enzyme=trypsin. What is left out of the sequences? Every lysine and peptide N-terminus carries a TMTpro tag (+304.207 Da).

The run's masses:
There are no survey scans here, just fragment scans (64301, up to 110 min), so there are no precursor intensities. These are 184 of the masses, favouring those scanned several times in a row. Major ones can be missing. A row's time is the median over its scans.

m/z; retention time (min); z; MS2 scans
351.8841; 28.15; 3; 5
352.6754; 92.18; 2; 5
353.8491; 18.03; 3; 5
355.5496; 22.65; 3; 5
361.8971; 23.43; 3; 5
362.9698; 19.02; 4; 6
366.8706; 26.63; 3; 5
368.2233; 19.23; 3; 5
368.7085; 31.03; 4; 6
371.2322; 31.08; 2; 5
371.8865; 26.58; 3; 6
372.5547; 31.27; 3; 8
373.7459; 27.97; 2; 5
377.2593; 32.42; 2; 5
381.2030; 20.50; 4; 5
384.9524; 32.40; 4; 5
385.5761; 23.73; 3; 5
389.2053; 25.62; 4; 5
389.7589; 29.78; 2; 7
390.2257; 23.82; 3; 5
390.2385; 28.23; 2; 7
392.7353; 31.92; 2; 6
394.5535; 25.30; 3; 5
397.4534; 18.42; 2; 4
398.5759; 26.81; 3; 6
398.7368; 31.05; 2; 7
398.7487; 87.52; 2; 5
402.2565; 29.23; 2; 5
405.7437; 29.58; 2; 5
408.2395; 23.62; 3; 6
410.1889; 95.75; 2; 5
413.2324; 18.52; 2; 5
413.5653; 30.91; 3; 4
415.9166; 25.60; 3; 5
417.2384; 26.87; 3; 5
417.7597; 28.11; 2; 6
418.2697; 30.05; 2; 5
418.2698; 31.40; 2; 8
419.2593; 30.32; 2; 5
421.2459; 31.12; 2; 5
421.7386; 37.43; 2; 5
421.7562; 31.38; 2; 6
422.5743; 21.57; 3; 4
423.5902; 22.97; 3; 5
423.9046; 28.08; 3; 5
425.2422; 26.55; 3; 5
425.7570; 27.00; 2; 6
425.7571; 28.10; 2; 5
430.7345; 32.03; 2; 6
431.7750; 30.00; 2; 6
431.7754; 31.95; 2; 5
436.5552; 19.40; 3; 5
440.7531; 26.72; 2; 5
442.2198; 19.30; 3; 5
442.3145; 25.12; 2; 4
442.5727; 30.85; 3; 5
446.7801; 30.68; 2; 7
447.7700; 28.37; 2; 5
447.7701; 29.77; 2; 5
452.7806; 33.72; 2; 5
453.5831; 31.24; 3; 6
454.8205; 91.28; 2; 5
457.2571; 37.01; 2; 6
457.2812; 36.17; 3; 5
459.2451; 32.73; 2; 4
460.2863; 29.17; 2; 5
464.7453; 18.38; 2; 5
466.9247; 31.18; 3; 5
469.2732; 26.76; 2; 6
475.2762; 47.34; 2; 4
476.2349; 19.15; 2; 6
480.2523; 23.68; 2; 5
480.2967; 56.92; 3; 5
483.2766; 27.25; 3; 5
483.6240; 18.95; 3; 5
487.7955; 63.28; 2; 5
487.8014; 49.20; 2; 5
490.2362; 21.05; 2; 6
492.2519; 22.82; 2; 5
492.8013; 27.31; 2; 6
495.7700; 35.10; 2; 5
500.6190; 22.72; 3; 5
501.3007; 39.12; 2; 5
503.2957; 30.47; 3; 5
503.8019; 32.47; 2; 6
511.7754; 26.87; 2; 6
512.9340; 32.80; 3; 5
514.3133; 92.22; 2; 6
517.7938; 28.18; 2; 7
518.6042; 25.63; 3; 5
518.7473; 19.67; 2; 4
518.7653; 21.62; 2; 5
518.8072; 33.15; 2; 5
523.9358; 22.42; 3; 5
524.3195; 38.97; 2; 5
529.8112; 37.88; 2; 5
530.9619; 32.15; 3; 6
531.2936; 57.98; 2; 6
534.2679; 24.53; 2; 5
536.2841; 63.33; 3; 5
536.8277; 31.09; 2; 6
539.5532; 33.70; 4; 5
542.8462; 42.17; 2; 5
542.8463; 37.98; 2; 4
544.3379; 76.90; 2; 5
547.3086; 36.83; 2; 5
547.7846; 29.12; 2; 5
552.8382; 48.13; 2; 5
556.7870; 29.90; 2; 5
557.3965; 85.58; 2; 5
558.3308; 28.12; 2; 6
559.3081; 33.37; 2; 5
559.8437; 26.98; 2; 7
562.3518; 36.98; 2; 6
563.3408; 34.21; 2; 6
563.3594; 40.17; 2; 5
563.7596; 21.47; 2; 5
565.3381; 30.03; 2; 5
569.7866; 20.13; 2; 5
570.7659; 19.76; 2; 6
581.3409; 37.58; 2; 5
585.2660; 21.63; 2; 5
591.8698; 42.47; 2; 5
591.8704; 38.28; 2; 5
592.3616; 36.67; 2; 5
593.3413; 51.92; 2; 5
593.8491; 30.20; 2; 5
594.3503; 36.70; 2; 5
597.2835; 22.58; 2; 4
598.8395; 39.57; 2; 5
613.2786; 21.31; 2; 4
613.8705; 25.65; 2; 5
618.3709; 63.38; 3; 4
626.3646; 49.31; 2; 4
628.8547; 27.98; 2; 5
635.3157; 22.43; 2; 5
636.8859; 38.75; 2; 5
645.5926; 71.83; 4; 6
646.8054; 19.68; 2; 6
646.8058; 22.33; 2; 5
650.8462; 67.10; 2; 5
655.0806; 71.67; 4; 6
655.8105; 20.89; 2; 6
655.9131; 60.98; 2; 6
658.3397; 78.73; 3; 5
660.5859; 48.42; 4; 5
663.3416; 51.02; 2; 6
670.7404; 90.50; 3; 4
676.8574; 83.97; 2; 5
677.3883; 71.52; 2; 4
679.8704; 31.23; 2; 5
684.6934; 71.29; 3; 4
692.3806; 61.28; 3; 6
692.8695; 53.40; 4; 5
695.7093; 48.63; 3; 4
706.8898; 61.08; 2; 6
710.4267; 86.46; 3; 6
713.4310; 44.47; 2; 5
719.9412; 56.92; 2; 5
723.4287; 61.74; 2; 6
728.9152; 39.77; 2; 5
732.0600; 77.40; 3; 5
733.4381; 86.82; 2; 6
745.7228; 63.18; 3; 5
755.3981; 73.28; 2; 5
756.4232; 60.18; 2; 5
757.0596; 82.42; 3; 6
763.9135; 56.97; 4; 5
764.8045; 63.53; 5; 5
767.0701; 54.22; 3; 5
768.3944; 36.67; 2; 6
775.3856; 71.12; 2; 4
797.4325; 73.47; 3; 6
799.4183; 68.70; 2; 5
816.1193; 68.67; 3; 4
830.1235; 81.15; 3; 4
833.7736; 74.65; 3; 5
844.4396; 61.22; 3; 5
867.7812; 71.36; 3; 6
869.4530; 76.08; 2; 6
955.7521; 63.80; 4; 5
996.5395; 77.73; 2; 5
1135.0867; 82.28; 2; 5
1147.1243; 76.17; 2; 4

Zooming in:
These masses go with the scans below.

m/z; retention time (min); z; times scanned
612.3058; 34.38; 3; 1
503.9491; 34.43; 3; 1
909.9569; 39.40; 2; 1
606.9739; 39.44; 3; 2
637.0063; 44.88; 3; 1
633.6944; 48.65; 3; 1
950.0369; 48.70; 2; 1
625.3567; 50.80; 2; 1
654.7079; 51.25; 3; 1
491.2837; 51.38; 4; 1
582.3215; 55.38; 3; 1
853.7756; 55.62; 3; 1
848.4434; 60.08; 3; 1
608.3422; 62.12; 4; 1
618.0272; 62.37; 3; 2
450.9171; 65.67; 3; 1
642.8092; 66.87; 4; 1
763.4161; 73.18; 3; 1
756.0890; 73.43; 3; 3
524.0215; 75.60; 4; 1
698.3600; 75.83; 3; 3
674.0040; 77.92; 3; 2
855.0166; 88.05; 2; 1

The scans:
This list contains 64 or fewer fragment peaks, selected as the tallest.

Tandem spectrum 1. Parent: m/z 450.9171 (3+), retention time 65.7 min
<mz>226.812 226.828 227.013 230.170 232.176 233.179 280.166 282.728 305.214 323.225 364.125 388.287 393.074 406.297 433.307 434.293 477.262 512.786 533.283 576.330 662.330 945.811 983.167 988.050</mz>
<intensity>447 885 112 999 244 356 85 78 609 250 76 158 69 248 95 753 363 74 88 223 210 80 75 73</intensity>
Rank 1: GDVLEMNIR
Certainty: 0.90
Marked peaks: 305.21 is intact tag, 477.26 is b2, 533.28 is y4, 576.33 is b3, 662.33 is y5

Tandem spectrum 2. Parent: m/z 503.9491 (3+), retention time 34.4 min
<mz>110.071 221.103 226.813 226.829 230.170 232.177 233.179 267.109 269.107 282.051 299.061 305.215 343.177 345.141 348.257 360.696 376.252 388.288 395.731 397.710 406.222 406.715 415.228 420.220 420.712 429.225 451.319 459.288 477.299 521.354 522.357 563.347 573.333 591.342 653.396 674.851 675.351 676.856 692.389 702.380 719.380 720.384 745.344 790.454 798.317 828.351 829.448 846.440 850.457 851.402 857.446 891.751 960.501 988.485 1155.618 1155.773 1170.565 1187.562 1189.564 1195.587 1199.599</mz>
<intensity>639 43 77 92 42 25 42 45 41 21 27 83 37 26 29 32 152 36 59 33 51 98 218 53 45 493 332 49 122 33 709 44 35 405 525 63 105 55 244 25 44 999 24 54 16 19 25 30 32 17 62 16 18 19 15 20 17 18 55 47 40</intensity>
Rank 1: ATNEHMAK
Certainty: 0.99
Marked peaks: 110.07 is imm. H, 267.11 is internal EH, 269.11 is internal HM, 305.22 is intact tag, 345.14 is internal TNE, 348.26 is a1, 376.25 is b1, 395.73 is y4 2+, 420.22 is b5-H2O 2+, 420.71 is b5-NH3 2+, 429.23 is b5 2+, 451.32 is y1, 459.29 is b2-H2O, 477.30 is b2, 522.36 is y2, 563.35 is a3, 573.33 is b3-H2O, 591.34 is b3, 653.40 is y3, 692.39 is a4, 702.38 is b4-H2O, 720.38 is b4, 790.45 is y4, 829.45 is a5, 857.45 is b5, 988.49 is b6

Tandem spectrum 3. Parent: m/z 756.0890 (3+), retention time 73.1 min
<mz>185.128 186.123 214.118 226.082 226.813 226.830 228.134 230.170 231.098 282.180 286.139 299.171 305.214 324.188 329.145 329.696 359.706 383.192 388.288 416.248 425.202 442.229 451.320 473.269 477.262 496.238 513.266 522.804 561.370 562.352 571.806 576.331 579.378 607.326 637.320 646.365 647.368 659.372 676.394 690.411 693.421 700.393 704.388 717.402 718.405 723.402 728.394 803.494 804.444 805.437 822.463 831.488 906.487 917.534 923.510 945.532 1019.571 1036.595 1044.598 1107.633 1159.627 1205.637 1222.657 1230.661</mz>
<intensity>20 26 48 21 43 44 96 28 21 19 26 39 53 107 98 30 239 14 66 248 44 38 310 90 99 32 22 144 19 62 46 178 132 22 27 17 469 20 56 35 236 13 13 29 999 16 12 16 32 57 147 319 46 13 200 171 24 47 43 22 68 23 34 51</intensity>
Rank 1: GDVAALNVDALTENQK
Certainty: 0.99
Marked peaks: 185.13 is internal AL, 186.12 is internal NV-CO, 214.12 is internal NV, 228.13 is internal LN, 231.10 is internal TE, 286.14 is internal DVA, 299.17 is internal ALN, 305.21 is intact tag, 329.15 is internal NVD, 442.23 is internal LNVD, 451.32 is y1, 477.26 is b2, 561.37 is y2-H2O, 562.35 is y2-NH3, 576.33 is b3, 579.38 is y2, 647.37 is b4, 676.39 is y3-NH3, 690.41 is a5, 693.42 is y3, 700.39 is b5-H2O, 718.41 is b5, 803.49 is a6, 805.44 is y4-NH3, 822.46 is y4, 831.49 is b6, 906.49 is y5-NH3, 917.53 is a7, 923.51 is y5, 945.53 is b7, 1019.57 is y6-NH3, 1036.60 is y6, 1044.60 is b8, 1107.63 is y7, 1159.63 is b9, 1205.64 is y8-NH3, 1222.66 is y8, 1230.66 is b10

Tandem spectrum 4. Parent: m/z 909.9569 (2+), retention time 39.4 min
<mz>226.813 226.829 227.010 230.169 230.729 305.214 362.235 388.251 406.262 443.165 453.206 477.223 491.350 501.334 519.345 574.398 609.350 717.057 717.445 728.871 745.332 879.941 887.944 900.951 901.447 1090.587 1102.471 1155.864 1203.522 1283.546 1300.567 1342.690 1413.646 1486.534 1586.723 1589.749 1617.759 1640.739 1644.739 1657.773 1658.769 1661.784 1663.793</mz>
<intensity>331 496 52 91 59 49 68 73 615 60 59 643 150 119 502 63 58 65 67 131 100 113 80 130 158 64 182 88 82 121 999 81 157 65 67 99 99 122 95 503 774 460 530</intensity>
Rank 1: TLPTGGGTTHDNMGR
Certainty: 0.99
Marked peaks: 305.21 is intact tag, 406.26 is b1, 477.22 is y4, 491.35 is a2, 501.33 is b2-H2O, 519.35 is b2, 717.45 is b4, 728.87 is b12 2+, 900.95 is p-H2O 2+, 901.45 is p-NH3 2+, 1102.47 is y11, 1203.52 is y12, 1283.55 is y13-NH3, 1300.57 is y13, 1342.69 is b11, 1413.65 is y14

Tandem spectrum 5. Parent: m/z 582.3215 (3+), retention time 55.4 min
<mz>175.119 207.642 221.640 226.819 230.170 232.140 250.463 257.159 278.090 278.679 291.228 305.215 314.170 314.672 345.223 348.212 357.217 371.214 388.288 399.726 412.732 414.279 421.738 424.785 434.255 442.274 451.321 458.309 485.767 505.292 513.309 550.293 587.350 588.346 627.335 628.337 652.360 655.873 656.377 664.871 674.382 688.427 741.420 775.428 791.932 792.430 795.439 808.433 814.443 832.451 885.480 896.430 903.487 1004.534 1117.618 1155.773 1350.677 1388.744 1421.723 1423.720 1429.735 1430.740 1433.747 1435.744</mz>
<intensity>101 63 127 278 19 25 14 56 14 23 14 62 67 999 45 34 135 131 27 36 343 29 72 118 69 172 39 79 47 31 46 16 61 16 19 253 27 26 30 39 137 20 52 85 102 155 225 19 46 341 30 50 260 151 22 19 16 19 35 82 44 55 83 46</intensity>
Rank 1: HADLTAGTSELIGR
Certainty: 0.99
Marked peaks: 175.12 is y1, 221.64 is b1 2+, 232.14 is y2, 257.16 is b2 2+, 305.22 is intact tag, 314.67 is b3 2+, 345.22 is y3, 371.21 is b4 2+, 412.73 is b5-H2O 2+, 414.28 is a1, 421.74 is b5 2+, 442.27 is b1, 458.31 is y4, 485.77 is b7 2+, 513.31 is b2, 587.35 is y5, 628.34 is b3, 656.38 is y6-H2O, 674.38 is y6, 741.42 is b4, 775.43 is y7, 814.44 is y8-H2O, 832.45 is y8, 885.48 is y9-H2O, 903.49 is y9, 1004.53 is y10, 1117.62 is y11

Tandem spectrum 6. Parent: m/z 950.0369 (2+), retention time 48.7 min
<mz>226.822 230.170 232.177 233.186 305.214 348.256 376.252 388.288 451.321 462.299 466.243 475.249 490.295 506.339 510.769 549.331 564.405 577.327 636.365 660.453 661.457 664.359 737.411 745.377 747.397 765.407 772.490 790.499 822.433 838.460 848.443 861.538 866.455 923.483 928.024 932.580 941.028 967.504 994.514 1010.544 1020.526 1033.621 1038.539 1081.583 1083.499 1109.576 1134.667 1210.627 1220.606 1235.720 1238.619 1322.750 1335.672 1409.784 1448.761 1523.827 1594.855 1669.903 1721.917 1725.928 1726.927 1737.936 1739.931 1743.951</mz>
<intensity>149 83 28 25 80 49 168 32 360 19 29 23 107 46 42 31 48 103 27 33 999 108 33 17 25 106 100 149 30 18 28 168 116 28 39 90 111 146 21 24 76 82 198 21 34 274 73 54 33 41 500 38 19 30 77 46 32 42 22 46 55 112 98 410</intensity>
Rank 1: ANSSTTTAAEPLK
Certainty: 0.99
Marked peaks: 305.21 is intact tag, 348.26 is a1, 376.25 is b1, 451.32 is y1, 462.30 is a2, 490.30 is b2, 549.33 is a3, 564.41 is y2, 577.33 is b3, 636.37 is a4, 661.46 is y3, 664.36 is b4, 737.41 is a5, 747.40 is b5-H2O, 765.41 is b5, 772.49 is y4-H2O, 790.50 is y4, 838.46 is a6, 848.44 is b6-H2O, 861.54 is y5, 866.46 is b6, 932.58 is y6, 941.03 is p-H2O 2+, 967.50 is b7, 1010.54 is a8, 1020.53 is b8-H2O, 1033.62 is y7, 1038.54 is b8, 1081.58 is a9, 1109.58 is b9, 1134.67 is y8, 1210.63 is a10, 1220.61 is b10-H2O, 1235.72 is y9, 1238.62 is b10, 1322.75 is y10, 1335.67 is b11, 1409.78 is y11, 1448.76 is b12, 1523.83 is y12

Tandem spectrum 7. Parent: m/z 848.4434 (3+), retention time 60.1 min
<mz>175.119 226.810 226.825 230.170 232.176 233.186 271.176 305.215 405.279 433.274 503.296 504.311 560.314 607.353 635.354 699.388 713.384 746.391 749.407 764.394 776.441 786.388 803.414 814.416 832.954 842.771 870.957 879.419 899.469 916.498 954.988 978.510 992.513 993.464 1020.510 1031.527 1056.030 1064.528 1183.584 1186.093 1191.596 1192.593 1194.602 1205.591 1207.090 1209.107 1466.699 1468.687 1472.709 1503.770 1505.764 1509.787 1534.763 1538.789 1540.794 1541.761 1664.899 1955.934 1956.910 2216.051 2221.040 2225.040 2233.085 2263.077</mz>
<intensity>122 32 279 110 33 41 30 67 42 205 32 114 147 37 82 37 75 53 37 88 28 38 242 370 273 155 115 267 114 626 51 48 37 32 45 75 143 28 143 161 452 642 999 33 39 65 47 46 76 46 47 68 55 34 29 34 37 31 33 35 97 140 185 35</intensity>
Rank 1: QAMEDNKSDIGWGSQIR
Certainty: 0.99
Marked peaks: 175.12 is y1, 271.18 is y2-NH3, 305.22 is intact tag, 405.28 is a1, 433.27 is b1, 503.30 is y4, 504.31 is b2, 560.31 is y5, 607.35 is a3, 635.35 is b3, 713.38 is b7 2+, 746.39 is y6, 749.41 is internal DNKS, 764.39 is b4, 786.39 is y7-NH3, 803.41 is y7, 814.42 is b9 2+, 832.95 is y12 2+, 842.77 is p-NH3 3+, 870.96 is b10 2+, 879.42 is b5, 899.47 is b11 2+, 916.50 is y8, 954.99 is y14 2+, 992.51 is b12 2+, 993.46 is b6, 1020.51 is y15 2+, 1031.53 is y9, 1056.03 is y16 2+, 1064.53 is b14 2+, 1664.90 is y12

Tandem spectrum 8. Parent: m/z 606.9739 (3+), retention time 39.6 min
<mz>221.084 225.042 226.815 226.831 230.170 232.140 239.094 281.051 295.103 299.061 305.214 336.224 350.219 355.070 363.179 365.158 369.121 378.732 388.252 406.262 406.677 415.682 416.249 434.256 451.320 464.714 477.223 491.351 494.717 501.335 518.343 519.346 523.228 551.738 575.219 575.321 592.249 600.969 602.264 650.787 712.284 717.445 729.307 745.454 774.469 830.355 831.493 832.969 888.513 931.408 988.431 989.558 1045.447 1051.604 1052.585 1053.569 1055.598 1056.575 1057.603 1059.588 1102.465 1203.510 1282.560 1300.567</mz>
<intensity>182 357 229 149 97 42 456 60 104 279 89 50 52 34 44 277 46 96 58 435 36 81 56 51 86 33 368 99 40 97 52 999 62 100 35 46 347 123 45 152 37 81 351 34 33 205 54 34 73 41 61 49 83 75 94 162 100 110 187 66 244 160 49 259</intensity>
The same neutral mass as scan 4, in a different charge state and at about the same time. The peaks in common include scan 4's b1, b2, b4, y4, y11, y12 and y13.
Rank 1: TLPTGGGTTHDNMGR
Certainty: 0.99
Marked peaks: 232.14 is y2, 305.21 is intact tag, 363.18 is y3, 365.16 is y6 2+, 406.26 is b1, 406.68 is y7-H2O 2+, 415.68 is y7 2+, 477.22 is y4, 491.35 is a2, 494.72 is y9 2+, 501.34 is b2-H2O, 519.35 is b2, 523.23 is y10 2+, 551.74 is y11 2+, 575.22 is y5-NH3, 592.25 is y5, 600.97 is p-H2O 3+, 602.26 is y12 2+, 650.79 is y13 2+, 712.28 is y6-NH3, 717.45 is b4, 729.31 is y6, 774.47 is b5, 830.36 is y7, 831.49 is b6, 888.51 is b7, 931.41 is y8, 988.43 is y9, 989.56 is b8, 1045.45 is y10, 1102.47 is y11, 1203.51 is y12, 1282.56 is y13-H2O, 1300.57 is y13

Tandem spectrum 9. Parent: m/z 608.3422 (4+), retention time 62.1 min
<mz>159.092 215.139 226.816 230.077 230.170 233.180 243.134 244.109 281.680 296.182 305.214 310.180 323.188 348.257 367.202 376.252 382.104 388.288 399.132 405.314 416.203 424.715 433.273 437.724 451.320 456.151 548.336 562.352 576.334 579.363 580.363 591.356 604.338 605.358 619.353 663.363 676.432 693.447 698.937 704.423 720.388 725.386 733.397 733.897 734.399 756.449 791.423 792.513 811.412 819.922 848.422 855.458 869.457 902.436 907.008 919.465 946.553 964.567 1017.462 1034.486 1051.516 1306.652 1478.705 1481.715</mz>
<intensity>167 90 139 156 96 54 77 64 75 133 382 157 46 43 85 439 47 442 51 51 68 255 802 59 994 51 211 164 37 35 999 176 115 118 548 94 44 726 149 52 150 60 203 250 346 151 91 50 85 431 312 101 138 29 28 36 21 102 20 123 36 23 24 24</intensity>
Rank 1: AGWNDADKN(deam)GVLEK
Certainty: 0.98
Marked peaks: 159.09 is imm. W, 215.14 is internal LE-CO, 230.08 is internal ND, 243.13 is internal LE, 244.11 is internal GW, 281.68 is y2-H2O 2+, 305.21 is intact tag, 348.26 is a1, 376.25 is b1, 433.27 is b2, 451.32 is y1, 548.34 is internal DK, 562.35 is y2-H2O, 580.36 is y2, 591.36 is a3, 605.36 is internal KN(deam)G, 619.35 is b3, 663.36 is internal DKN(deam), 693.45 is y3, 698.94 is y7 2+, 704.42 is internal KN(deam)GV, 720.39 is internal DKN(deam)G, 725.39 is b8-NH3 2+, 733.40 is b4, 733.90 is b8 2+, 734.40 is internal DADK, 756.45 is y8 2+, 792.51 is y4, 811.41 is b10-NH3 2+, 819.92 is b10 2+, 848.42 is b5, 869.46 is b11 2+, 902.44 is b6-NH3, 919.47 is b6, 946.55 is y6-H2O, 964.57 is y6, 1017.46 is b7-NH3, 1034.49 is b7

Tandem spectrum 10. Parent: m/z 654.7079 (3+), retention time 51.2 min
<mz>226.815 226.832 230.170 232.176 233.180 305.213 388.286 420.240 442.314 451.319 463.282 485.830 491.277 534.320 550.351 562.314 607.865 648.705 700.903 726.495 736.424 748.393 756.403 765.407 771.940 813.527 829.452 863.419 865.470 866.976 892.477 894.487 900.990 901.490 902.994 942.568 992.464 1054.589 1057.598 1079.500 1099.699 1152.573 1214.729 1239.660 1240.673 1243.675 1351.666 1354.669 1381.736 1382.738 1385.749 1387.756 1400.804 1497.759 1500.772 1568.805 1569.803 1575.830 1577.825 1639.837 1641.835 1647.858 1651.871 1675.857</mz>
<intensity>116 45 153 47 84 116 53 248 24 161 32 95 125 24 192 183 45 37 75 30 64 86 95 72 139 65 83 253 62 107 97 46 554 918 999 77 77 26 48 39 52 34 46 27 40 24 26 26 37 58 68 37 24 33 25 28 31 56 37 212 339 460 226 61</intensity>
Rank 1: DAAWDESKK
Certainty: 0.99
Marked peaks: 305.21 is intact tag, 420.24 is b1, 442.31 is y2 2+, 451.32 is y1, 463.28 is a2, 485.83 is y3 2+, 491.28 is b2, 534.32 is a3, 550.35 is y4 2+, 562.31 is b3, 607.87 is y5 2+, 648.71 is p-H2O 3+, 700.90 is y6 2+, 736.42 is y7 2+, 748.39 is b4, 756.40 is b8 2+, 771.94 is y8 2+, 863.42 is b5, 992.46 is b6, 1079.50 is b7, 1099.70 is y4, 1214.73 is y5, 1400.80 is y6

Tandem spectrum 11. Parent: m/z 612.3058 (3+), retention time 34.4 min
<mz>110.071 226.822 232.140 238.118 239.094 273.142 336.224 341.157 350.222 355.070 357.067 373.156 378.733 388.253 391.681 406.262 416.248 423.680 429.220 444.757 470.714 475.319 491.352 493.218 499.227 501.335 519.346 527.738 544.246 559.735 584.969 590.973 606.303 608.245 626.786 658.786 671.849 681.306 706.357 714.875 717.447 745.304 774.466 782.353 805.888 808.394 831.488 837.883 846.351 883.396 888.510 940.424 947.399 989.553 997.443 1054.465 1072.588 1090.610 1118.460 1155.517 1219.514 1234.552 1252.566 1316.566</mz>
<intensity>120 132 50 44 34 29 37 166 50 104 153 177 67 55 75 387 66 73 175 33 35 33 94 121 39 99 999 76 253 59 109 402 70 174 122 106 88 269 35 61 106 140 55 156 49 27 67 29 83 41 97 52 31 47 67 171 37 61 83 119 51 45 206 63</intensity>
Compared with scan 8, this peptide measures about 16.00 Da heavier. The peaks in common include that scan's b1, b2, b4, b5, b6, b7, b8 and y2. Moved by the same mass, divided by the ion's charge: that scan's y4 to 493.22, y5 to 608.25, y6 to 745.30, y6 2+ to 373.16, y7 to 846.35.
Rank 1: TLPTGGGTTHDNM(ox)GR
Certainty: 0.99
Marked peaks: 110.07 is imm. H, 232.14 is y2, 341.16 is y6-CH4SO 2+, 373.16 is y6 2+, 391.68 is y7-CH4SO 2+, 406.26 is b1, 423.68 is y7 2+, 429.22 is y4-CH4SO, 491.35 is a2, 493.22 is y4, 501.34 is b2-H2O, 519.35 is b2, 527.74 is y11-CH4SO 2+, 544.25 is y5-CH4SO, 559.74 is y11 2+, 590.97 is p-CH4SO 3+, 606.30 is p-H2O 3+, 608.25 is y5, 626.79 is y13-CH4SO 2+, 658.79 is y13 2+, 671.85 is b11 2+, 681.31 is y6-CH4SO, 717.45 is b4, 745.30 is y6, 774.47 is b5, 782.35 is y7-CH4SO, 831.49 is b6, 846.35 is y7, 883.40 is y8-CH4SO, 888.51 is b7, 940.42 is y9-CH4SO, 947.40 is y8, 989.55 is b8, 997.44 is y10-CH4SO, 1054.47 is y11-CH4SO, 1072.59 is b9-H2O, 1090.61 is b9, 1118.46 is y11, 1155.52 is y12-CH4SO, 1219.51 is y12, 1252.57 is y13-CH4SO, 1316.57 is y13

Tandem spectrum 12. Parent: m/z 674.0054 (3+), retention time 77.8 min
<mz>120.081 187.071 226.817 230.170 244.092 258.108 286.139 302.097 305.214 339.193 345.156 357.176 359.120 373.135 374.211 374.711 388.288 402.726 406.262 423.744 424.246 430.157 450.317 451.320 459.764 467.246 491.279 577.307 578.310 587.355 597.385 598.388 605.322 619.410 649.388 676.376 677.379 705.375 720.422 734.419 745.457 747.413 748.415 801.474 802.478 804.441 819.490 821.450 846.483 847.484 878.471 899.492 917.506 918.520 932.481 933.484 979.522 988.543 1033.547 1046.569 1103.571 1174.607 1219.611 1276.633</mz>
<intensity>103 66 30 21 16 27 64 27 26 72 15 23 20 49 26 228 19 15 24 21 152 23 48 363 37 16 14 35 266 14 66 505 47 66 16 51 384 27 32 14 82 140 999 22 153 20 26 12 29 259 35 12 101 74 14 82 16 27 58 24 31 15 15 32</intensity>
Rank 1: GENYDGTTGSFADLLR
Certainty: 0.90
Marked peaks: 120.08 is imm. F, 305.21 is intact tag, 491.28 is b2, 587.36 is y5, 605.32 is b3, 734.42 is y6, 821.45 is y7, 878.47 is y8, 979.52 is y9
Apparently also in the isolation window: TGDVAVADADGFFK/3 at m/z 674.37, with 451.32 is y1, 578.31 is b3, 598.39 is y2, 677.38 is b4, 745.46 is y3, 748.42 is b5, 802.48 is y4, 847.48 is b6, 917.51 is y5, 918.52 is b7, 988.54 is y6, 1033.55 is b8, 1103.57 is y7, 1174.61 is y8, 1219.61 is b10, 1276.63 is b11

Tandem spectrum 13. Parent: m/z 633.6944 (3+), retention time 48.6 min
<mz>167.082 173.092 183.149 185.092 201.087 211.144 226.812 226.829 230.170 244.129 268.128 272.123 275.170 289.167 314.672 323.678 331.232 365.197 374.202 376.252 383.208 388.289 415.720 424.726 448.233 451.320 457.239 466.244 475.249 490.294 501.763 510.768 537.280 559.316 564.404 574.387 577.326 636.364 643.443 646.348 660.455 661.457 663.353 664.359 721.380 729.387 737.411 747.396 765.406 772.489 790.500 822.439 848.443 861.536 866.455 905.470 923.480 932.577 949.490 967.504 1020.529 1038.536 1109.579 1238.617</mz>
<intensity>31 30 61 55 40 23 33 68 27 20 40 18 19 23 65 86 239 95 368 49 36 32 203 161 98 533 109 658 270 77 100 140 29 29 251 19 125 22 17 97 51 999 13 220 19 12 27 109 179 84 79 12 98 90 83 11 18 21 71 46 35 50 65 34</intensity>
Same neutral mass as scan 6, at another charge and at about the same time. The peaks in common include that scan's b9, b10, y1, y2, y3, y4, y5 and y6.
Rank 1: ANSSTTTAAEPLK
Certainty: 0.99
Marked peaks: 173.09 is internal TA, 183.15 is internal PL-CO, 201.09 is internal AE, 211.14 is internal PL, 244.13 is internal TAA, 272.12 is internal AAE, 331.23 is y3 2+, 376.25 is b1, 451.32 is y1, 490.29 is b2, 559.32 is b3-H2O, 564.40 is y2, 577.33 is b3, 636.36 is a4, 643.44 is y3-H2O, 646.35 is b4-H2O, 661.46 is y3, 664.36 is b4, 737.41 is a5, 747.40 is b5-H2O, 765.41 is b5, 772.49 is y4-H2O, 790.50 is y4, 848.44 is b6-H2O, 861.54 is y5, 866.46 is b6, 932.58 is y6, 949.49 is b7-H2O, 967.50 is b7, 1020.53 is b8-H2O, 1038.54 is b8, 1109.58 is b9, 1238.62 is b10

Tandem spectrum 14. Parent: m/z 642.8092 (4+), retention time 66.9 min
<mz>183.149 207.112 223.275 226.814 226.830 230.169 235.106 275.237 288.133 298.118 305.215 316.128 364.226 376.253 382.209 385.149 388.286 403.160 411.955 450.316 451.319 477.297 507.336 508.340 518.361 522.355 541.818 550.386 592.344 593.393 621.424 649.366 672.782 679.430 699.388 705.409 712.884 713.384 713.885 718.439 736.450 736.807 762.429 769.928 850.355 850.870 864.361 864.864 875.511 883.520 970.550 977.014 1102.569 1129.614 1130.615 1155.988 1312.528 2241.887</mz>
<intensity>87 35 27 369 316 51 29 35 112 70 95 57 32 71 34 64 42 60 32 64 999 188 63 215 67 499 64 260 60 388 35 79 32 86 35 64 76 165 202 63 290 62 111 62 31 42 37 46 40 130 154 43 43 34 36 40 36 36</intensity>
Rank 1: no reliable match

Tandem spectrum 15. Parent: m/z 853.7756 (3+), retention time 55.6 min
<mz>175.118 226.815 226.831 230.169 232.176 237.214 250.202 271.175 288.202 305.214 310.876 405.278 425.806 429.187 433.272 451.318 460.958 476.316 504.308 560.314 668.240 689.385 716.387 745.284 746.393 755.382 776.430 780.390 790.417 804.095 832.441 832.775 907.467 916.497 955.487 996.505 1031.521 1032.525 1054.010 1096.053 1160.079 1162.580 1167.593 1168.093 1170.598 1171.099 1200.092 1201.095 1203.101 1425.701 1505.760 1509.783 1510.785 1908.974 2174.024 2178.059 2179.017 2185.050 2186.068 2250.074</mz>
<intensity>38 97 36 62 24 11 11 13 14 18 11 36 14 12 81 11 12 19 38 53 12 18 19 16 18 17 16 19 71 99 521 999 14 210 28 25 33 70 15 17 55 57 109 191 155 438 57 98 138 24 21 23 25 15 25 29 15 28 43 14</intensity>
Against scan 7, this peptide measures about 16.00 Da heavier. Shared peaks include scan 7's b1, b2, y1, y5, y6, y8 and y9. Moved by the same mass, divided by the ion's charge: that scan's b4 to 780.39, b11 2+ to 907.47.
Rank 1: QAM(ox)EDNKSDIGWGSQIR
Certainty: 0.90
Marked peaks: 175.12 is y1, 271.18 is y2-NH3, 288.20 is y2, 305.21 is intact tag, 405.28 is a1, 433.27 is b1, 476.32 is a2, 504.31 is b2, 560.31 is y5, 716.39 is b4-CH4SO, 746.39 is y6, 780.39 is b4, 832.44 is p-CH4SO 3+, 832.78 is p-CH4SO 3+ isotope, 907.47 is b11 2+, 916.50 is y8, 1031.52 is y9, 1510.79 is b8-H2O, 1908.97 is y14

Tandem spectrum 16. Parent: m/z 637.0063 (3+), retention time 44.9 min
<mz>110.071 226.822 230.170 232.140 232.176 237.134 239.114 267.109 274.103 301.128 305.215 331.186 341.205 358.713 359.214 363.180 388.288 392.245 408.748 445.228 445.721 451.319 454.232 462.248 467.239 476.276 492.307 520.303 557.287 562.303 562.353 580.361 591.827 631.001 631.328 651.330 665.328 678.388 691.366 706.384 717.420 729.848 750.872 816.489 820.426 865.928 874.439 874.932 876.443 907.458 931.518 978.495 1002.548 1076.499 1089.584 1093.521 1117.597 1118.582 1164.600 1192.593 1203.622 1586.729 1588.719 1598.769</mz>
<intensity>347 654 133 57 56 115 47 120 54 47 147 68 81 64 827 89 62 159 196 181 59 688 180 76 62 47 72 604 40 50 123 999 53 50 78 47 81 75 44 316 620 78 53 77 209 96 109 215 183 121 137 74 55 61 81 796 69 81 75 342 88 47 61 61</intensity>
Rank 1: SQWNSADVHEK
Certainty: 0.99
Marked peaks: 110.07 is imm. H, 237.13 is internal VH, 239.11 is internal HE-CO, 267.11 is internal HE, 274.10 is internal SAD, 301.13 is internal WN, 305.22 is intact tag, 359.21 is y3 2+, 392.25 is b1, 408.75 is y4 2+, 451.32 is y1, 492.31 is a2, 520.30 is b2, 562.35 is y2-H2O, 580.36 is y2, 631.00 is p-H2O 3+, 631.33 is p-NH3 3+, 665.33 is b9 2+, 678.39 is a3, 706.38 is b3, 717.42 is y3, 729.85 is b10 2+, 750.87 is y10-NH3 2+, 816.49 is y4, 820.43 is b4, 907.46 is b5, 931.52 is y5, 978.50 is b6, 1002.55 is y6, 1076.50 is b7-NH3, 1089.58 is y7, 1093.52 is b7, 1164.60 is a8, 1192.59 is b8, 1203.62 is y8

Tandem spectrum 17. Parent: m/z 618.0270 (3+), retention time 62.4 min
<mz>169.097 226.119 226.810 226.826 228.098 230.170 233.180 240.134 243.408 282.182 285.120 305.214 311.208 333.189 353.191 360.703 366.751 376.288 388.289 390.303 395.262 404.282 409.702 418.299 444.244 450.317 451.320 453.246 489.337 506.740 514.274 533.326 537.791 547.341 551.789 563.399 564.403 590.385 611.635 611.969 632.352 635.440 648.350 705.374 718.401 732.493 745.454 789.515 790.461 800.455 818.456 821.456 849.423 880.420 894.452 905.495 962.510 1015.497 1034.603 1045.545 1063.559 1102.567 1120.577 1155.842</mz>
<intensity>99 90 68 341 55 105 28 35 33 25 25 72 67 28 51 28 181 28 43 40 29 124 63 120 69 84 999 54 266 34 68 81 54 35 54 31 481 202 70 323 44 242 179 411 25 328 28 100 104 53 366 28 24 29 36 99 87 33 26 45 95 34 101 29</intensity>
Rank 1: VEDGLSGTGPAIK
Certainty: 0.99
Marked peaks: 169.10 is internal PA, 226.12 is internal GPA, 282.18 is internal PAI, 305.21 is intact tag, 366.75 is y4 2+, 376.29 is a1, 395.26 is y5 2+, 404.28 is b1, 451.32 is y1, 533.33 is b2, 564.40 is y2, 635.44 is y3, 648.35 is b3, 705.37 is b4, 732.49 is y4, 789.52 is y5, 790.46 is a5, 818.46 is b5, 905.50 is b6, 962.51 is b7, 1045.55 is b8-H2O, 1063.56 is b8, 1102.57 is b9-H2O, 1120.58 is b9

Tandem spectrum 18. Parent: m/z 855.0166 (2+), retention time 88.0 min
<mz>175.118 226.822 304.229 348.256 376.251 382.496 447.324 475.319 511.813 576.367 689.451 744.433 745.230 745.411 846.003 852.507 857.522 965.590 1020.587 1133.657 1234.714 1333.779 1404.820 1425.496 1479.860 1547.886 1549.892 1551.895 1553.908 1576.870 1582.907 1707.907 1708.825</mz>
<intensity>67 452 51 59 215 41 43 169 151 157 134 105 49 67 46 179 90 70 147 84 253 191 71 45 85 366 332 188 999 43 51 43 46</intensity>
Rank 1: AVTLYLGAVAATVR
Certainty: 0.99
Marked peaks: 175.12 is y1, 348.26 is a1, 376.25 is b1, 447.32 is a2, 475.32 is b2, 576.37 is b3, 689.45 is b4, 744.43 is y8, 846.00 is p-H2O 2+, 852.51 is b5, 857.52 is y9, 965.59 is b6, 1020.59 is y10, 1133.66 is y11, 1234.71 is y12, 1333.78 is y13

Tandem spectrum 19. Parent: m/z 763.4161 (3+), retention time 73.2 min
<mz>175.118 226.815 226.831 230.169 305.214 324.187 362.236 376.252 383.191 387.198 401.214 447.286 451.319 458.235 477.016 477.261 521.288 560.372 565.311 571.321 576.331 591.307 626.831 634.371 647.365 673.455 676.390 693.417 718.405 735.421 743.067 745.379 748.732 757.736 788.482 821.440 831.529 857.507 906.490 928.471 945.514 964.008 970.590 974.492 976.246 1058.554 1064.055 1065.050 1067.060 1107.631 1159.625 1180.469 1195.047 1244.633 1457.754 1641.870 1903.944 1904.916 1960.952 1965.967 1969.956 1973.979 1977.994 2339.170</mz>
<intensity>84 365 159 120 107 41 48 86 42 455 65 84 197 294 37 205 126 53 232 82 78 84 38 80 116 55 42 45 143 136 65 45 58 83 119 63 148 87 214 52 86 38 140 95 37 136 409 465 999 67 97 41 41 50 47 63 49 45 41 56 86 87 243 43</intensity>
Compared with scan 3, the neutral mass is about 21.98 Da heavier. Recurring here: scan 3's b2, b3, b4, b5, y1, y3 and y7. Moved by the same mass: scan 3's y8 to 1244.63.
Rank 1: GDVAALNVDALTENQK + a sodium ion in place of a proton (+21.982 Da) (site open)
Certainty: 0.90
Marked peaks: 305.21 is intact tag, 362.24 is b1, 451.32 is y1, 477.26 is b2, 576.33 is b3, 647.37 is b4, 676.39 is y3-NH3, 693.42 is y3, 718.41 is b5, 757.74 is p-NH3 3+, 821.44 is y12 2+, 906.49 is y14 2+, 964.01 is y15 2+, 1107.63 is y7, 1244.63 is y8, 1457.75 is y10, 1641.87 is y12

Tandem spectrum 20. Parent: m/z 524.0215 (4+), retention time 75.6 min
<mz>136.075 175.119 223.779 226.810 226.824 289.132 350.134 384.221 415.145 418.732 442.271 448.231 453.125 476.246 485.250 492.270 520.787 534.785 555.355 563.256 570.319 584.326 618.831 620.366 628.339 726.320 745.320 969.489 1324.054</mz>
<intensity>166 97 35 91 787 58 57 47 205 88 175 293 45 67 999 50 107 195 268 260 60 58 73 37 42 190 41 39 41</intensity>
Rank 1: HLPDSDVVSIYDAAMR
Certainty: 0.99
Marked peaks: 136.08 is imm. Y, 175.12 is y1, 289.13 is y2-NH3, 350.13 is internal YDA, 384.22 is b4 2+, 415.15 is internal PDSD, 418.73 is b5-H2O 2+, 442.27 is b1, 448.23 is y4, 476.25 is b6-H2O 2+, 485.25 is b6 2+, 534.79 is b7 2+, 555.36 is b2, 563.26 is y5, 618.83 is b9-H2O 2+, 726.32 is y6, 969.49 is b6

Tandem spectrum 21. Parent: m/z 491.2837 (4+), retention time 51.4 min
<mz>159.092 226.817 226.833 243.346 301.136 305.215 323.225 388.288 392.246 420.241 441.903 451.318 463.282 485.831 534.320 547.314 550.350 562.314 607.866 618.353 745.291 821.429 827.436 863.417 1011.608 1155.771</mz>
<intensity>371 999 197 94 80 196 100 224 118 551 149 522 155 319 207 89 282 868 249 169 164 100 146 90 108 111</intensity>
Same neutral mass as scan 10, at another charge and at about the same time. Recurring here: scan 10's b1, b3, b5, y1, y3 2+, y4 2+ and y5 2+.
Rank 1: DAAWDESKK
Certainty: 0.99
Marked peaks: 159.09 is imm. W, 305.22 is intact tag, 392.25 is a1, 420.24 is b1, 451.32 is y1, 463.28 is a2, 485.83 is y3 2+, 534.32 is a3, 550.35 is y4 2+, 562.31 is b3, 607.87 is y5 2+, 863.42 is b5

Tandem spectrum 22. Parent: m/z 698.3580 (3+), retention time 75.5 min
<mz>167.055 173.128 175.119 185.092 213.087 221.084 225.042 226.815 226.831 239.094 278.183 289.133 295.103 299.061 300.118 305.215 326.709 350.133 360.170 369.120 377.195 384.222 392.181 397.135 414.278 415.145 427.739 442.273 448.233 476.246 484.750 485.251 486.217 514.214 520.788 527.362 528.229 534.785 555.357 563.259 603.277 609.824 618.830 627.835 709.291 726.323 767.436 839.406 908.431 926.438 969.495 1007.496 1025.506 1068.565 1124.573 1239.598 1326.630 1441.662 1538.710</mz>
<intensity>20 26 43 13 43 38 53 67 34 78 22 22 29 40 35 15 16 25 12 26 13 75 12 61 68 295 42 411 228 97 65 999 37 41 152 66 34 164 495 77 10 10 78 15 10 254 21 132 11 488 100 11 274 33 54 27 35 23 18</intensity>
Same neutral mass as scan 20, at another charge and at about the same time. The peaks in common include that scan's b4 2+, b6, b6 2+, b7 2+, y1, y4, y5 and y6.
Rank 1: HLPDSDVVSIYDAAMR
Certainty: 0.99
Marked peaks: 175.12 is y1, 185.09 is internal PD-CO, 213.09 is internal PD, 278.18 is b2 2+, 289.13 is y2-NH3, 300.12 is internal PDS, 305.22 is intact tag, 326.71 is b3 2+, 350.13 is internal YDA, 360.17 is y3-NH3, 377.20 is y3, 384.22 is b4 2+, 392.18 is internal IYD, 414.28 is a1, 415.15 is internal PDSD, 427.74 is b5 2+, 442.27 is b1, 448.23 is y4, 476.25 is b6-H2O 2+, 485.25 is b6 2+, 514.21 is internal PDSDV, 527.36 is a2, 534.79 is b7 2+, 555.36 is b2, 563.26 is y5, 618.83 is b9-H2O 2+, 627.84 is b9 2+, 709.29 is y6-NH3, 726.32 is y6, 767.44 is b4, 839.41 is y7, 908.43 is y8-H2O, 926.44 is y8, 969.50 is b6, 1007.50 is y9-H2O, 1025.51 is y9, 1068.57 is b7, 1124.57 is y10, 1239.60 is y11, 1326.63 is y12, 1441.66 is y13, 1538.71 is y14

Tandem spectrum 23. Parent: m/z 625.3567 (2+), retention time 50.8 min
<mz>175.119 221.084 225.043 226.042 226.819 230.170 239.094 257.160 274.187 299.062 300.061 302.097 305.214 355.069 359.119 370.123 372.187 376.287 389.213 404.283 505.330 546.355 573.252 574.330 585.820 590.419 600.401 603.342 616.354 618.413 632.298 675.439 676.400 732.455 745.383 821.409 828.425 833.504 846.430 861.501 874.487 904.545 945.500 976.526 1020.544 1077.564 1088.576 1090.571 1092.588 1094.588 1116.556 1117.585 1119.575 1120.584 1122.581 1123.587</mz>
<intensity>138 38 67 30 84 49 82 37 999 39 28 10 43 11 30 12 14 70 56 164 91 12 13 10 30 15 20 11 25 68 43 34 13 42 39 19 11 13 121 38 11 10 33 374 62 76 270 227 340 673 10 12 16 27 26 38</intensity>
Rank 1: VTLGGEDVR
Certainty: 0.99
Marked peaks: 175.12 is y1, 257.16 is y2-NH3, 274.19 is y2, 302.10 is internal GED, 305.21 is intact tag, 359.12 is internal GGED, 372.19 is y3-NH3, 376.29 is a1, 389.21 is y3, 404.28 is b1, 505.33 is b2, 590.42 is a3, 600.40 is b3-H2O, 616.35 is p-H2O 2+, 618.41 is b3, 632.30 is y6, 675.44 is b4, 732.46 is b5, 745.38 is y7, 828.43 is y8-H2O, 833.50 is a6, 846.43 is y8, 861.50 is b6, 976.53 is b7

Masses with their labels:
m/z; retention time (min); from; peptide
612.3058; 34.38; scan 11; TLPTGGGTTHDNM(ox)GR
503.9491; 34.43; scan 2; ATNEHMAK
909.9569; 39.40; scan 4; TLPTGGGTTHDNMGR
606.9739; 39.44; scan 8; TLPTGGGTTHDNMGR
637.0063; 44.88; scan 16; SQWNSADVHEK
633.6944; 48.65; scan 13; ANSSTTTAAEPLK
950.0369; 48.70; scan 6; ANSSTTTAAEPLK
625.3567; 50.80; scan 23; VTLGGEDVR
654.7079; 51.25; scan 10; DAAWDESKK
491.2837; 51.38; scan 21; DAAWDESKK
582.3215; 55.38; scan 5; HADLTAGTSELIGR
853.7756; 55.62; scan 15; QAM(ox)EDNKSDIGWGSQIR
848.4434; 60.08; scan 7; QAMEDNKSDIGWGSQIR
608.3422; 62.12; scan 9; AGWNDADKN(deam)GVLEK
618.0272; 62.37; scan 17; VEDGLSGTGPAIK
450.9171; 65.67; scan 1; GDVLEMNIR
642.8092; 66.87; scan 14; no label
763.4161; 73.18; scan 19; GDVAALNVDALTENQK plus a sodium ion in place of a proton (+21.982 Da), site not determined
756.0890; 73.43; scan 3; GDVAALNVDALTENQK
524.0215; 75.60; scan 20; HLPDSDVVSIYDAAMR
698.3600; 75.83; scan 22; HLPDSDVVSIYDAAMR
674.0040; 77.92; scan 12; GENYDGTTGSFADLLR
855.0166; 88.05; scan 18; AVTLYLGAVAATVR